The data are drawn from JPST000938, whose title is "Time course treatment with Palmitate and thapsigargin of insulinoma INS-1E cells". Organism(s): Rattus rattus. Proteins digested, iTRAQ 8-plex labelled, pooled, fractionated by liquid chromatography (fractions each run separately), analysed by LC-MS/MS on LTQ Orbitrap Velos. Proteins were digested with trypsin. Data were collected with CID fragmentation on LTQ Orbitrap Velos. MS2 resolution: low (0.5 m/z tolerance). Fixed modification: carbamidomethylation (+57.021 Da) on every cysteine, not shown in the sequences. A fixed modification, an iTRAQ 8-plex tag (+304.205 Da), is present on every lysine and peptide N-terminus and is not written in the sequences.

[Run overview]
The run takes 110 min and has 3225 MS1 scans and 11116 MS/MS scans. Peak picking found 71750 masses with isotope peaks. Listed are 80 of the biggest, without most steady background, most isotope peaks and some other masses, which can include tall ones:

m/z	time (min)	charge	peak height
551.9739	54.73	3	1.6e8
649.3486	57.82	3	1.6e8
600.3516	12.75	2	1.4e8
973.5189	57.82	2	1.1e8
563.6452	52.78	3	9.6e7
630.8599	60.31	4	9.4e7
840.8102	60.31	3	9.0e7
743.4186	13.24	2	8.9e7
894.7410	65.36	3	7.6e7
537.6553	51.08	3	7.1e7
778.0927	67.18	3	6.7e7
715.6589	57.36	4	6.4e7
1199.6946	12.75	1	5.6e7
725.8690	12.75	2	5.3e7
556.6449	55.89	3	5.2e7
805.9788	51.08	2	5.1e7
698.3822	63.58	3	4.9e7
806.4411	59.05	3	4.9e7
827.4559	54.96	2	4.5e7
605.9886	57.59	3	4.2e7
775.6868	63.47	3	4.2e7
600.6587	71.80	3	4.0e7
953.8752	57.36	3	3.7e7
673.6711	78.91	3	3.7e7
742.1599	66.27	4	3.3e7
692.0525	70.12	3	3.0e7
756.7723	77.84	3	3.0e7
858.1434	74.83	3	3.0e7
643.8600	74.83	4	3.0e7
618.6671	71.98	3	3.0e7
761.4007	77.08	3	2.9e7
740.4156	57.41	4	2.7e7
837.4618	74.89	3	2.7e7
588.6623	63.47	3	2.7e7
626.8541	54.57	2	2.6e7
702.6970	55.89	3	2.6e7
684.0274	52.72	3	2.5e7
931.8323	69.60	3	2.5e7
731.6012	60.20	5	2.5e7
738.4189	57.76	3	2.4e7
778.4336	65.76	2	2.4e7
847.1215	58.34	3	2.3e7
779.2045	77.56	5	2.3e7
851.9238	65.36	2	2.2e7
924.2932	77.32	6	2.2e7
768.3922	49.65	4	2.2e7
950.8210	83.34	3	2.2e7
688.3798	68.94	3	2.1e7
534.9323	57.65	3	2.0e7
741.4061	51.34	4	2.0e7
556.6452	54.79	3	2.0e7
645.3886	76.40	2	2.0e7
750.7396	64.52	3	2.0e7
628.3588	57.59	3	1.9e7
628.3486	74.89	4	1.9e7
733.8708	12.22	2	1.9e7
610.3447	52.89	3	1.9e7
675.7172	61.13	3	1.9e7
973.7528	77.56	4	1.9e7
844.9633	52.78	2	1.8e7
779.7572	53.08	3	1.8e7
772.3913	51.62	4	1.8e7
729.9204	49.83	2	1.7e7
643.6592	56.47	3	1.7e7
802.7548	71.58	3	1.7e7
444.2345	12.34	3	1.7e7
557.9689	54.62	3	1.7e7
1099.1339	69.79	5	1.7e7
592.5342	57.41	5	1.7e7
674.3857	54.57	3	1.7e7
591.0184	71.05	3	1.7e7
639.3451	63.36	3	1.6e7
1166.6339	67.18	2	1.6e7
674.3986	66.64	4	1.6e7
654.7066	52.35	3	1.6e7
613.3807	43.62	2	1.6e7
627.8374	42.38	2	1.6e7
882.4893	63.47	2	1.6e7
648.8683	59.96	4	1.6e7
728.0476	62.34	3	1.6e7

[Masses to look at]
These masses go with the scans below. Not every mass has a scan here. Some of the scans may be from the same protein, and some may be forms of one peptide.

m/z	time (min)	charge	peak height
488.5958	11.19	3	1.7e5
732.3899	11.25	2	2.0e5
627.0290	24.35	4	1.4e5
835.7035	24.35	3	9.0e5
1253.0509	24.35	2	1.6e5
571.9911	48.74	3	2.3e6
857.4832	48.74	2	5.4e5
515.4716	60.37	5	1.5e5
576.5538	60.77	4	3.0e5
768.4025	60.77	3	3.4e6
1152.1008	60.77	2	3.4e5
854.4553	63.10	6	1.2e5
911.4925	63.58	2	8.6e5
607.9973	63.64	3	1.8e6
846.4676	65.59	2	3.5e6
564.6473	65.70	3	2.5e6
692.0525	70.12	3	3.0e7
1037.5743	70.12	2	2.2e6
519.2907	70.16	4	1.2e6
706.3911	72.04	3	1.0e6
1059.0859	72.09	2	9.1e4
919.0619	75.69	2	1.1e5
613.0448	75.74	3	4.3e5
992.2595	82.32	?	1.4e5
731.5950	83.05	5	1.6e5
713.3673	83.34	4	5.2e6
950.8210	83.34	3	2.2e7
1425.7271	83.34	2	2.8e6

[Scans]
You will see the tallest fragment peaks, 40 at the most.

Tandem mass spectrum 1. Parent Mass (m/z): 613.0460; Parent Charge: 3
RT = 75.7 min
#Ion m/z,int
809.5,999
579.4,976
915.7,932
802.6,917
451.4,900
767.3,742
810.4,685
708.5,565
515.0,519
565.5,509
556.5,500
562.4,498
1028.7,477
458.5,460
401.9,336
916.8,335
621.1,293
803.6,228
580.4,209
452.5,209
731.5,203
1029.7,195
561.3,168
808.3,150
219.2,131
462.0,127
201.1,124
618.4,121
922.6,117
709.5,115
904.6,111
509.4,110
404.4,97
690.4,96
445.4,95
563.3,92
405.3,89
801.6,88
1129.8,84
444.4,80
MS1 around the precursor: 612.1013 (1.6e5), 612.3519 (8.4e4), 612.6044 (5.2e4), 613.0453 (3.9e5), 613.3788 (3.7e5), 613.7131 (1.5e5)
Sequence: VVDLALLTEQK - 0.99
Source protein: Family with sequence similarity 193, member A (Fam193a, D3ZIG8, Rattus norvegicus)
Annotated peaks:
  401.9 b(5)++
  404.4 b(1)+
  451.4 y(1)+
  452.5 y(1)+ iso1
  458.5 b(6)++
  462.0 y(5)++
  509.4 y(6)-H2O++
  515.0 b(7)++
  556.5 b(8)-H2O++
  561.3 y(2)-H2O+
  565.5 b(8)++
  579.4 y(2)+
  580.4 y(2)+ iso1
  618.4 b(3)+
  621.1 b(9)-H2O++
  690.4 y(3)-H2O+
  708.5 y(3)+
  709.5 y(3)+ iso1
  731.5 b(4)+
  802.6 b(5)+
  803.6 b(5)+ iso1
  809.5 y(4)+
  904.6 y(5)-H2O+
  915.7 b(6)+
  916.8 b(6)+ iso1
  922.6 y(5)+
  1028.7 b(7)+
  1029.7 b(7)+ iso1
  1129.8 b(8)+

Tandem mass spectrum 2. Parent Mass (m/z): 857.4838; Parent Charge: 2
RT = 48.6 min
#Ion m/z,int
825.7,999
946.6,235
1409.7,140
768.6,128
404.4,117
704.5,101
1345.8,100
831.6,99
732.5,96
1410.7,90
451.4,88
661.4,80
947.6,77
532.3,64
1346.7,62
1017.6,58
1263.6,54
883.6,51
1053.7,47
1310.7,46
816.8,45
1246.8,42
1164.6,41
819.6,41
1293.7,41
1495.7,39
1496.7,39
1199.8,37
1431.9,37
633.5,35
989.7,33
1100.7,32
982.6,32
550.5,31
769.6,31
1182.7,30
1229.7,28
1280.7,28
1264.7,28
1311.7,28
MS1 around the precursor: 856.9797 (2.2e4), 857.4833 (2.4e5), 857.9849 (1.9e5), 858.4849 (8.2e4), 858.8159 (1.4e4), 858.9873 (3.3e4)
Sequence: VQEAVDAM[+15.9949]VK - 0.99
Source protein: Protein FAM136A (Fam136a, B0BN94, Rattus norvegicus)
Annotated peaks:
  404.4 b(1)+
  451.4 y(1)+
  550.5 y(2)+
  633.5 a(3)+
  661.4 b(3)+
  704.5 a(4)+
  732.5 b(4)+
  768.6 y(4)+
  769.6 y(4)+ iso1
  831.6 b(5)+
  883.6 y(5)+
  946.6 b(6)+
  947.6 b(6)+ iso1
  982.6 y(6)+
  989.7 a(7)+
  1017.6 b(7)+
  1053.7 y(7)+
  1164.6 b(8)+
  1182.7 y(8)+
  1246.8 b(9)-NH3+
  1263.6 b(9)+
  1264.7 b(9)+ iso1
  1293.7 y(9)-NH3+
  1310.7 y(9)+
  1311.7 y(9)+ iso1

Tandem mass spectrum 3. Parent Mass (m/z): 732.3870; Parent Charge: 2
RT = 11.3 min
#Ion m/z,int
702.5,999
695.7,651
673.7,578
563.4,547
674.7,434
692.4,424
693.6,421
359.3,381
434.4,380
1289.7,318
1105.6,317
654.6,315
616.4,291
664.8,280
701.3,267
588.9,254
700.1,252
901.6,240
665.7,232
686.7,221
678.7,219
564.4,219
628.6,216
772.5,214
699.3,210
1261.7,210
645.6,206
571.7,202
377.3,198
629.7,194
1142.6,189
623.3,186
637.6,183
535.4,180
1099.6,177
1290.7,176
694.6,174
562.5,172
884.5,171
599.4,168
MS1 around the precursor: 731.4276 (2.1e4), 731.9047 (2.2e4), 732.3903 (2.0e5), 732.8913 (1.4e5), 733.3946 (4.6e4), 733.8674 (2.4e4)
Sequence: EEERQEALR - 0.99
Source protein: Complexin-2 (Cplx2, P84087, Rattus norvegicus) (or a close relative)
Annotated peaks:
  359.3 y(3)+
  434.4 b(1)+
  535.4 a(2)+
  563.4 b(2)+
  564.4 b(2)+ iso1
  588.9 b(7)++
  599.4 y(5)-NH3+
  616.4 y(5)+
  645.6 b(8)++
  692.4 b(3)+
  772.5 y(6)+
  884.5 y(7)-NH3+
  901.6 y(7)+
  1105.6 b(6)+
  1289.7 b(8)+
  1290.7 b(8)+ iso1

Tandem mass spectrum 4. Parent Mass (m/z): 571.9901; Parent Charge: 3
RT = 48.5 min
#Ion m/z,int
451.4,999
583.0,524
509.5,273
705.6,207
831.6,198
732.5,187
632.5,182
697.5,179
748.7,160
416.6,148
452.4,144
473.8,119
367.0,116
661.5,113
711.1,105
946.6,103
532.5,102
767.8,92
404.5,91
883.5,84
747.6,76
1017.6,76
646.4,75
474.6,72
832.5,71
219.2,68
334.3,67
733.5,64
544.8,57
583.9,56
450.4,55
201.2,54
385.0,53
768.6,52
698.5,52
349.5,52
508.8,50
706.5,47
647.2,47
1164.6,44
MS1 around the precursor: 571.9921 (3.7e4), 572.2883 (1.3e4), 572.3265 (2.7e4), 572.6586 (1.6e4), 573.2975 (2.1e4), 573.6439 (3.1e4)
The same neutral mass as scan 2, in a different charge state and at about the same time. The peaks in common include scan 2's b(3)+, b(4)+, b(5)+, b(6)+, b(7)+, b(8)+, y(1)+ and y(5)+.
Sequence: VQEAVDAM[+15.9949]VK - 0.99
Source protein: Protein FAM136A (Fam136a, B0BN94, Rattus norvegicus)
Annotated peaks:
  349.5 y(3)++
  367.0 b(4)++
  385.0 y(4)++
  404.5 b(1)+
  416.6 b(5)++
  451.4 y(1)+
  452.4 y(1)+ iso1
  473.8 b(6)++
  509.5 b(7)++
  532.5 b(2)+
  583.0 b(8)++
  632.5 b(9)++
  661.5 b(3)+
  697.5 y(3)+
  698.5 y(3)+ iso1
  732.5 b(4)+
  733.5 b(4)+ iso1
  831.6 b(5)+
  832.5 b(5)+ iso1
  883.5 y(5)+
  946.6 b(6)+
  1017.6 b(7)+
  1164.6 b(8)+

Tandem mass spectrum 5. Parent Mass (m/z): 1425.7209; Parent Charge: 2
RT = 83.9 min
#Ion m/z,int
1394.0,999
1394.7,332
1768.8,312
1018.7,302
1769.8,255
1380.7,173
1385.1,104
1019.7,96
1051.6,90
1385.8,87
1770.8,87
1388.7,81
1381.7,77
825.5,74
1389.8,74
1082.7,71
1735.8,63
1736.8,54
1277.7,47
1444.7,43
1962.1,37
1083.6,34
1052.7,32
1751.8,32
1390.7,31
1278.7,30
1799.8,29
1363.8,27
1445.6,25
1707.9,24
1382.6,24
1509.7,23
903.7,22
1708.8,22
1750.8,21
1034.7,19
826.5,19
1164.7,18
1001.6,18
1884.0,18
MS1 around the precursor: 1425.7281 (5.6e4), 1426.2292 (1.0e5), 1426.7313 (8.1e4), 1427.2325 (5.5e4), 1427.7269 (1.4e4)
Sequence: RVFIM[+15.9949]DSCDELIPEYLNFIR - 0.90
Source protein: Heat shock protein HSP 90-beta (Hsp90ab1, P34058, Rattus norvegicus)
Annotated peaks:
  825.5 y(6)+
  826.5 y(6)+ iso1
  1051.6 y(8)+
  1052.7 y(8)+ iso1
  1082.7 b(6)+
  1083.6 b(6)+ iso1
  1164.7 y(9)+
  1277.7 y(10)+
  1278.7 y(10)+ iso1
  1388.7 y(11)-H2O+
  1444.7 b(9)+
  1445.6 b(9)+ iso1
  1750.8 y(14)-H2O+
  1751.8 y(14)-NH3+
  1768.8 y(14)+
  1769.8 y(14)+ iso1
  1799.8 b(12)+
  1884.0 y(15)+

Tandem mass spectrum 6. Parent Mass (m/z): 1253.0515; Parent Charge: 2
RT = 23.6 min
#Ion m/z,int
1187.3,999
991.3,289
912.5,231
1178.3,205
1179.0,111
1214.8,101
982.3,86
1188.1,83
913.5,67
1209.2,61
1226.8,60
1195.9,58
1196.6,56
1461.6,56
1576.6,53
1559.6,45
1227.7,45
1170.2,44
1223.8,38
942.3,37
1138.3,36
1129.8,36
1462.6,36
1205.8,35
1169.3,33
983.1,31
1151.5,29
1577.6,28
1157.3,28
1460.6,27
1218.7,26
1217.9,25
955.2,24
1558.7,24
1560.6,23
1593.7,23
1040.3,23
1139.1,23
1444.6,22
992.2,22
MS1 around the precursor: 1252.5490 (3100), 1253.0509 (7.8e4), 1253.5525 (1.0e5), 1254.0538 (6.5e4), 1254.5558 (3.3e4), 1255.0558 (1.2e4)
Sequence: SQGGYDRYSGGNYRDNYDN - 0.60
Source protein: RNA-binding protein 3 (Rbm3, Q925G0, Rattus norvegicus), if the peptide is right
Annotated peaks:
  912.5 b(6)+
  913.5 b(6)+ iso1
  942.3 y(7)-NH3+
  991.3 b(15)++
  1187.3 y(10)+
  1214.8 b(8)-NH3+
  1576.6 y(13)-NH3+
  1577.6 y(13)-NH3+ iso1
  1593.7 y(13)+

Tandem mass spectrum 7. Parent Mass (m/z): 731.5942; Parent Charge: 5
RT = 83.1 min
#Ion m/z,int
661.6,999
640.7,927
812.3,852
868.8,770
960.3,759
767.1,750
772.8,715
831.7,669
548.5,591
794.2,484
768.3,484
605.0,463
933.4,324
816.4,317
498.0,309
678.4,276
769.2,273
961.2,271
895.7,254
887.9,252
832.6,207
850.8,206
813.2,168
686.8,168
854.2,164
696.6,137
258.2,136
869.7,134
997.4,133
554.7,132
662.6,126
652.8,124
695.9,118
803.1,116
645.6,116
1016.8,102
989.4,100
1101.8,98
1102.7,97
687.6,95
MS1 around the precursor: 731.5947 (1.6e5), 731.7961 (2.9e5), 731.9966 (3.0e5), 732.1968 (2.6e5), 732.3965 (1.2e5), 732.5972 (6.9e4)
Sequence: M[+15.9949]NPLRVEETAAEQELSTLILTEEEKR - 0.90
Source protein: CREB3 (Creb3, A0A075FKQ4, Rattus norvegicus)
Annotated peaks:
  498.0 y(5)++
  548.5 y(6)++
  605.0 y(7)++
  645.6 b(8)++
  661.6 y(8)++
  695.9 b(9)++
  767.1 b(11)++
  812.3 y(11)++
  831.7 b(12)++
  868.8 y(12)++
  895.7 b(13)++
  933.4 y(13)++
  960.3 b(14)++ or y(22)+++
  997.4 y(14)++
  1016.8 b(15)++
  1101.8 b(17)-H2O++

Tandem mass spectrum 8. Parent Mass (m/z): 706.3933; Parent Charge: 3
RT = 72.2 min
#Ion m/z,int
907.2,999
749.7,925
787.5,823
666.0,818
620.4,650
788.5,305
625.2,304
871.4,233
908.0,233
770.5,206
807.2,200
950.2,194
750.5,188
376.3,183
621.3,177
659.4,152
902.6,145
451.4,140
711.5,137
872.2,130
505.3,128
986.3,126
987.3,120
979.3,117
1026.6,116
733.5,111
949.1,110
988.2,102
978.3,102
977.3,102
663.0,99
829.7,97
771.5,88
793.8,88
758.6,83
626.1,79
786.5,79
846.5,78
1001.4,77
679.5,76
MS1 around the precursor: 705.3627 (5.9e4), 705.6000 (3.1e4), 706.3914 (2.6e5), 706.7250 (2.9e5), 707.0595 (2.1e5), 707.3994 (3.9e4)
Sequence: AEDLLNRVDQGAATALR - 0.99
Source protein: Golgin subfamily A member 5 (Golga5, Q3ZU82, Rattus norvegicus)
Annotated peaks:
  376.3 b(1)+
  505.3 b(2)+
  620.4 b(3)+
  621.3 b(3)+ iso1
  659.4 y(7)+
  666.0 b(9)++
  733.5 b(4)+
  749.7 y(14)++
  758.6 b(11)++
  787.5 y(8)+
  788.5 y(8)+ iso1
  807.2 y(15)++
  829.7 b(13)++
  846.5 b(5)+
  902.6 y(9)+
  1001.4 y(10)+

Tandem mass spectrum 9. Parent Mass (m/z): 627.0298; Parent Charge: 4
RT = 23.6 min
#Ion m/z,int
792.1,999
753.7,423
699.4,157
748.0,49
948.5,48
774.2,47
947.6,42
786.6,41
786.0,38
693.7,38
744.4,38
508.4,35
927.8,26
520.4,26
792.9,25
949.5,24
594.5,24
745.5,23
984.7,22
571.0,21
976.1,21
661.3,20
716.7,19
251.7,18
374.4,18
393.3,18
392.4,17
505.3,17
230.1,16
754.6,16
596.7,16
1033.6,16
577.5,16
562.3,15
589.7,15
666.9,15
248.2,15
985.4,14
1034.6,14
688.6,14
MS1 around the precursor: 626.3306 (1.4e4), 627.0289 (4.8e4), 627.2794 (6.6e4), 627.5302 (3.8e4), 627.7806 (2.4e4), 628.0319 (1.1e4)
Sequence: SQGGYDRYSGGNYRDNYDN - 0.99
Source protein: RNA-binding protein 3 (Rbm3, Q925G0, Rattus norvegicus)
Annotated peaks:
  520.4 b(2)+
  594.5 y(10)++
  699.4 b(16)+++ or y(18)-H2O+++
  753.7 b(17)+++
  774.2 b(12)++
  792.1 b(18)+++

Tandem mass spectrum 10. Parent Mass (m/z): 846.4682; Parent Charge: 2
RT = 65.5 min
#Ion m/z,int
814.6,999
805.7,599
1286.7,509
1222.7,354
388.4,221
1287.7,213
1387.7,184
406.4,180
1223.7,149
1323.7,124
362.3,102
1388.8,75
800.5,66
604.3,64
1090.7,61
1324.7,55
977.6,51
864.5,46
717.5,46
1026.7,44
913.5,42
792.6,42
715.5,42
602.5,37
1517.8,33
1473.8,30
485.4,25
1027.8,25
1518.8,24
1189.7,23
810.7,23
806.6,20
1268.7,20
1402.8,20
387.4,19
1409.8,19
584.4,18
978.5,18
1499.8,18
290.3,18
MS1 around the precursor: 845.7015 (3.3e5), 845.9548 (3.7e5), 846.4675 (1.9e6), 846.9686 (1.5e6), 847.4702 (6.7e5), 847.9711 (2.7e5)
Sequence: TPVLLM[+15.9949]LGQEDR - 0.99
Source protein: Acylamino-acid-releasing enzyme (Apeh, P13676, Rattus norvegicus)
Annotated peaks:
  290.3 y(2)+
  406.4 b(1)+
  485.4 b(2)-H2O+
  584.4 b(3)-H2O+
  602.5 b(3)+
  604.3 y(5)+
  715.5 b(4)+
  717.5 y(6)+
  810.7 b(5)-H2O+
  864.5 y(7)+
  977.6 y(8)+
  978.5 y(8)+ iso1
  1090.7 y(9)+
  1189.7 y(10)+
  1268.7 y(11)-H2O+
  1286.7 y(11)+
  1287.7 y(11)+ iso1
  1402.8 b(10)+
  1499.8 b(11)-H2O+
  1517.8 b(11)+
  1518.8 b(11)+ iso1

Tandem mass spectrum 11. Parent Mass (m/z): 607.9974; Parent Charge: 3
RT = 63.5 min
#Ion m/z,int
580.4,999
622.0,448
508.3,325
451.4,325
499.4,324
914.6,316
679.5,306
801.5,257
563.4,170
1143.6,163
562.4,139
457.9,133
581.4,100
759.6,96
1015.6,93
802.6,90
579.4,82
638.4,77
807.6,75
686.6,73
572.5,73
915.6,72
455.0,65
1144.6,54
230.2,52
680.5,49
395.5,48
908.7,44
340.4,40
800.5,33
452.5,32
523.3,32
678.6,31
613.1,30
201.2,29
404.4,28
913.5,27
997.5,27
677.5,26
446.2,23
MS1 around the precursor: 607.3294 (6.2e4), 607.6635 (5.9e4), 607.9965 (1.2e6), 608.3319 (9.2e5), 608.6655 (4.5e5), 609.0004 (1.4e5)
Sequence: W[+31.9898]DYLTQVEK - 0.90
Source protein: Calcyclin-binding protein (Cacybp, Q6AYK6, Rattus norvegicus)
Annotated peaks:
  340.4 y(3)++
  395.5 y(4)-H2O++
  404.4 y(4)++
  451.4 y(1)+
  452.5 y(1)+ iso1
  455.0 y(5)++
  457.9 b(4)++
  499.4 b(5)-H2O++
  508.3 b(5)++
  523.3 b(1)+
  562.4 y(2)-H2O+
  563.4 y(2)-NH3+ or b(6)-H2O++
  572.5 b(6)++
  580.4 y(2)+
  581.4 y(2)+ iso1
  613.1 b(7)-H2O++
  622.0 b(7)++
  638.4 b(2)+
  677.5 b(8)-H2O++
  679.5 y(3)+
  680.5 y(3)+ iso1
  686.6 b(8)++
  801.5 b(3)+
  802.6 b(3)+ iso1
  807.6 y(4)+
  908.7 y(5)+
  914.6 b(4)+
  915.6 b(4)+ iso1
  997.5 b(5)-H2O+
  1015.6 b(5)+
  1143.6 b(6)+
  1144.6 b(6)+ iso1

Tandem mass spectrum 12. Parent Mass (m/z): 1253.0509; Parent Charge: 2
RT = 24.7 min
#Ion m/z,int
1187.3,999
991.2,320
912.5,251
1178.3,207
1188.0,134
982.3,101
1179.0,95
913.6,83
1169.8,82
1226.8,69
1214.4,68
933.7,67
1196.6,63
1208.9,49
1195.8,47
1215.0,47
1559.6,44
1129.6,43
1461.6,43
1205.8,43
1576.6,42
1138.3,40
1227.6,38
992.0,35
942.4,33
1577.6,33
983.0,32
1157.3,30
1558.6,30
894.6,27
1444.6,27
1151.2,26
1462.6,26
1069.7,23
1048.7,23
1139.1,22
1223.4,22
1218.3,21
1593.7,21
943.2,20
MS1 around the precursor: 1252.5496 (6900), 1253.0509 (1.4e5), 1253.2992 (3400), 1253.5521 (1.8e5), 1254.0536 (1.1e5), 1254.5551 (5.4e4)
Sequence: SQGGYDRYSGGNYRDNYDN - 0.90
Source protein: RNA-binding protein 3 (Rbm3, Q925G0, Rattus norvegicus)
Annotated peaks:
  894.6 b(6)-H2O+
  912.5 b(6)+
  913.6 b(6)+ iso1
  942.4 y(7)-NH3+
  943.2 y(7)-NH3+ iso1
  991.2 b(15)++
  1187.3 y(10)+ or b(18)++
  1576.6 y(13)-NH3+
  1577.6 y(13)-NH3+ iso1
  1593.7 y(13)+

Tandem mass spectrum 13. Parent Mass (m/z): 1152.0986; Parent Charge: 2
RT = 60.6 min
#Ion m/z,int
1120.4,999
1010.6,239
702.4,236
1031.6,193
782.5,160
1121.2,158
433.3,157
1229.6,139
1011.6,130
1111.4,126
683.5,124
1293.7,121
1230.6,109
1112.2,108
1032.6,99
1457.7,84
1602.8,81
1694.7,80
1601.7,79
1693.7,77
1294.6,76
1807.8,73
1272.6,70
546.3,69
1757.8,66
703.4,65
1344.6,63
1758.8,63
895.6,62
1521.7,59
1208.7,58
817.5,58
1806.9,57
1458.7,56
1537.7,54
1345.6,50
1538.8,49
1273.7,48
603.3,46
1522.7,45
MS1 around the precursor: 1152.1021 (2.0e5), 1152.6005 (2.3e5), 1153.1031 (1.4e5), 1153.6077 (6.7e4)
Sequence: QIHVIDM[+15.9949]DTIDVSNLNR - 0.99
Source protein: NEDD8-activating enzyme E1 catalytic subunit (Uba3, Q99MI7, Rattus norvegicus)
Annotated peaks:
  433.3 b(1)+
  546.3 b(2)+
  603.3 y(5)+
  683.5 b(3)+
  702.4 y(6)+
  703.4 y(6)+ iso1
  782.5 b(4)+
  817.5 y(7)+
  895.6 b(5)+
  1010.6 b(6)+
  1011.6 b(6)+ iso1
  1031.6 y(9)+
  1032.6 y(9)+ iso1
  1272.6 b(8)+
  1273.7 b(8)+ iso1
  1293.7 y(11)+
  1294.6 y(11)+ iso1
  1521.7 y(13)+
  1522.7 y(13)+ iso1
  1601.7 b(11)+
  1602.8 b(11)+ iso1
  1757.8 y(15)+
  1758.8 y(15)+ iso1

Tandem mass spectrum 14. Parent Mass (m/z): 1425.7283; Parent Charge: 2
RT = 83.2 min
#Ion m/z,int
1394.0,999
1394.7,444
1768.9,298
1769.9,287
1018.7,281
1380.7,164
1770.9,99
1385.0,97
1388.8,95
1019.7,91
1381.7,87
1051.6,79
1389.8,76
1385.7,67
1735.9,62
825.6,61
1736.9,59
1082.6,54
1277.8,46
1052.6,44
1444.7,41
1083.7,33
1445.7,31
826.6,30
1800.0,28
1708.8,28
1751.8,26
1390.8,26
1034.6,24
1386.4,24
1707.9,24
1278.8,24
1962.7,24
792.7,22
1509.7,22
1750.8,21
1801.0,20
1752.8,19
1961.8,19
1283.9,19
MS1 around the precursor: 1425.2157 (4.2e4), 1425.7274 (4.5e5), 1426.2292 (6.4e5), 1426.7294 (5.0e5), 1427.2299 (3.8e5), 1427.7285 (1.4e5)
Same precursor as scan 5. Recurring here: that scan's b(6)+, b(9)+, b(12)+, y(6)+, y(8)+, y(10)+ and y(14)+.
Sequence: RVFIM[+15.9949]DSCDELIPEYLNFIR - 0.90
Source protein: Heat shock protein HSP 90-beta (Hsp90ab1, P34058, Rattus norvegicus)
Annotated peaks:
  792.7 a(4)+
  825.6 y(6)+
  826.6 y(6)+ iso1
  1034.6 y(8)-NH3+
  1051.6 y(8)+
  1052.6 y(8)+ iso1
  1082.6 b(6)+
  1083.7 b(6)+ iso1
  1277.8 y(10)+
  1278.8 y(10)+ iso1
  1388.8 y(11)-H2O+
  1444.7 b(9)+
  1445.7 b(9)+ iso1
  1750.8 y(14)-H2O+
  1751.8 y(14)-NH3+
  1752.8 y(14)-NH3+ iso1
  1768.9 y(14)+
  1769.9 y(14)+ iso1
  1800.0 b(12)+
  1801.0 b(12)+ iso1

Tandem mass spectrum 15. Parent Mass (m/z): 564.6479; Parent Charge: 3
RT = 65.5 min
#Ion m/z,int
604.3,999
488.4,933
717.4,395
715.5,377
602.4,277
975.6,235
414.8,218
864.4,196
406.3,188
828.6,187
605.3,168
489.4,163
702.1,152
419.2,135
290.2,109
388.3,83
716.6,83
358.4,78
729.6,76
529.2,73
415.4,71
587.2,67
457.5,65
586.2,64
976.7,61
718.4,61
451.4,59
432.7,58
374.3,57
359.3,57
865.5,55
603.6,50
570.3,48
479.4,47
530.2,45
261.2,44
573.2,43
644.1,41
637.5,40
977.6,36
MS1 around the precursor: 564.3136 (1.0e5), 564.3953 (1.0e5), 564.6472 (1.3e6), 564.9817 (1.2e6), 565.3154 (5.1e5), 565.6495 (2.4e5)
The same neutral mass as scan 10, in a different charge state and at about the same time. Shared peaks include scan 10's b(1)+, b(3)+, b(4)+, y(2)+, y(5)+, y(6)+ and y(7)+.
Sequence: TPVLLM[+15.9949]LGQEDR - 0.99
Source protein: Acylamino-acid-releasing enzyme (Apeh, P13676, Rattus norvegicus)
Annotated peaks:
  290.2 y(2)+
  406.3 b(1)+
  414.8 b(5)++
  419.2 y(3)+
  432.7 y(7)++
  479.4 b(6)-H2O++
  488.4 b(6)++
  529.2 y(4)-H2O+
  602.4 b(3)+
  603.6 b(3)+ iso1
  604.3 y(5)+
  605.3 y(5)+ iso1
  637.5 b(9)++
  644.1 y(11)++
  702.1 b(10)++
  715.5 b(4)+
  716.6 b(4)+ iso1
  717.4 y(6)+
  718.4 y(6)+ iso1
  828.6 b(5)+
  864.4 y(7)+
  865.5 y(7)+ iso1
  975.6 b(6)+
  976.7 b(6)+ iso1

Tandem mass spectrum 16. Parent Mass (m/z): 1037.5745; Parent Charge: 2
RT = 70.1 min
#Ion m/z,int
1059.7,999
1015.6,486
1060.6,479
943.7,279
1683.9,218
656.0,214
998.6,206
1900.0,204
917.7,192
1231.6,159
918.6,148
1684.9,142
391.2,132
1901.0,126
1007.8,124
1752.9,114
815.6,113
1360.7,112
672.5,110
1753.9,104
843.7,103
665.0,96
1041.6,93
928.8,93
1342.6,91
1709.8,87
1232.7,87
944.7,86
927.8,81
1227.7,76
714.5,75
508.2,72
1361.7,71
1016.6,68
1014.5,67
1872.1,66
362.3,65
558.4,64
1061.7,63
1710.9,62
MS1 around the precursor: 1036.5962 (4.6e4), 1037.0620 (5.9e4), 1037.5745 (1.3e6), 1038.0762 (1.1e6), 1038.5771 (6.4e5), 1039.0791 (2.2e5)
Sequence: GPVREGDVLTLLESER - 0.99
Source protein: Small ribosomal subunit protein eS28 (Rps28, P62859, Rattus norvegicus)
Annotated peaks:
  362.3 b(1)+
  391.2 y(3)+
  558.4 b(3)+
  656.0 b(10)-H2O++
  665.0 b(10)++
  714.5 b(4)+
  815.6 a(5)+
  843.7 b(5)+
  998.6 b(7)-NH3+
  1015.6 b(7)+
  1016.6 b(7)+ iso1
  1041.6 y(9)-H2O+
  1059.7 y(9)+
  1060.6 y(9)+ iso1
  1227.7 b(9)+
  1231.6 y(11)+
  1232.7 y(11)+ iso1
  1342.6 y(12)-H2O+
  1360.7 y(12)+
  1361.7 y(12)+ iso1
  1683.9 b(13)+
  1684.9 b(13)+ iso1
  1752.9 b(14)-H2O+
  1753.9 b(14)-H2O+ iso1
  1872.1 a(15)+
  1900.0 b(15)+
  1901.0 b(15)+ iso1

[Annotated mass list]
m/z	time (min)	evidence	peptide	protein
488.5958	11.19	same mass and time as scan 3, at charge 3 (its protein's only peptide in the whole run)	EEERQEALR	Cplx2 (or a close relative) (rests on one peptide)
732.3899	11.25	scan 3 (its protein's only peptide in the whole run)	EEERQEALR	Cplx2 (or a close relative) (rests on one peptide)
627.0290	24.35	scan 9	SQGGYDRYSGGNYRDNYDN	Rbm3
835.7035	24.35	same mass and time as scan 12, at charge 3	SQGGYDRYSGGNYRDNYDN	Rbm3
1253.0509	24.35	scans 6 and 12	SQGGYDRYSGGNYRDNYDN	Rbm3
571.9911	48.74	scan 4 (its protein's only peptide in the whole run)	VQEAVDAM[+15.9949]VK	Fam136a (rests on one peptide)
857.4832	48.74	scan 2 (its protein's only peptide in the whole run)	VQEAVDAM[+15.9949]VK	Fam136a (rests on one peptide)
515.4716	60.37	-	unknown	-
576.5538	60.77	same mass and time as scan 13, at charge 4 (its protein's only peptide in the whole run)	QIHVIDM[+15.9949]DTIDVSNLNR	Uba3 (rests on one peptide)
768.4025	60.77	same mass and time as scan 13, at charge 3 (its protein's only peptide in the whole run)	QIHVIDM[+15.9949]DTIDVSNLNR	Uba3 (rests on one peptide)
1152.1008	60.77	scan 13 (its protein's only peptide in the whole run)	QIHVIDM[+15.9949]DTIDVSNLNR	Uba3 (rests on one peptide)
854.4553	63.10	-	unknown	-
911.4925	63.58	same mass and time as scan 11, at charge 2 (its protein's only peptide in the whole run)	W[+31.9898]DYLTQVEK	Cacybp (rests on one peptide)
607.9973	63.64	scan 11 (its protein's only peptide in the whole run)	W[+31.9898]DYLTQVEK	Cacybp (rests on one peptide)
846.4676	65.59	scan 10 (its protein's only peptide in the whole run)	TPVLLM[+15.9949]LGQEDR	Apeh (rests on one peptide)
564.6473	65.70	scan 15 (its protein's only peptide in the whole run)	TPVLLM[+15.9949]LGQEDR	Apeh (rests on one peptide)
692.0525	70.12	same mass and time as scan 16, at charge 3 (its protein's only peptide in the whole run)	GPVREGDVLTLLESER	Rps28 (rests on one peptide)
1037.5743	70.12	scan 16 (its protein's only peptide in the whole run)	GPVREGDVLTLLESER	Rps28 (rests on one peptide)
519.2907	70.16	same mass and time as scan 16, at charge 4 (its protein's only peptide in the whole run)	GPVREGDVLTLLESER	Rps28 (rests on one peptide)
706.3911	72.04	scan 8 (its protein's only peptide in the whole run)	AEDLLNRVDQGAATALR	Golga5 (rests on one peptide)
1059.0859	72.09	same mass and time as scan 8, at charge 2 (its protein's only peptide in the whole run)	AEDLLNRVDQGAATALR	Golga5 (rests on one peptide)
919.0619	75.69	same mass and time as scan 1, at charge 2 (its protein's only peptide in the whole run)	VVDLALLTEQK	Fam193a (rests on one peptide)
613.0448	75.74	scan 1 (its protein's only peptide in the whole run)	VVDLALLTEQK	Fam193a (rests on one peptide)
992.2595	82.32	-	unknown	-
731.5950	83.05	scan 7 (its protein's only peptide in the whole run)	M[+15.9949]NPLRVEETAAEQELSTLILTEEEKR	Creb3 (rests on one peptide)
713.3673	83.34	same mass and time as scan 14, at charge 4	RVFIM[+15.9949]DSCDELIPEYLNFIR	Hsp90ab1
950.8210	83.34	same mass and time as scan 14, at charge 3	RVFIM[+15.9949]DSCDELIPEYLNFIR	Hsp90ab1
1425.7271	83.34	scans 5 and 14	RVFIM[+15.9949]DSCDELIPEYLNFIR	Hsp90ab1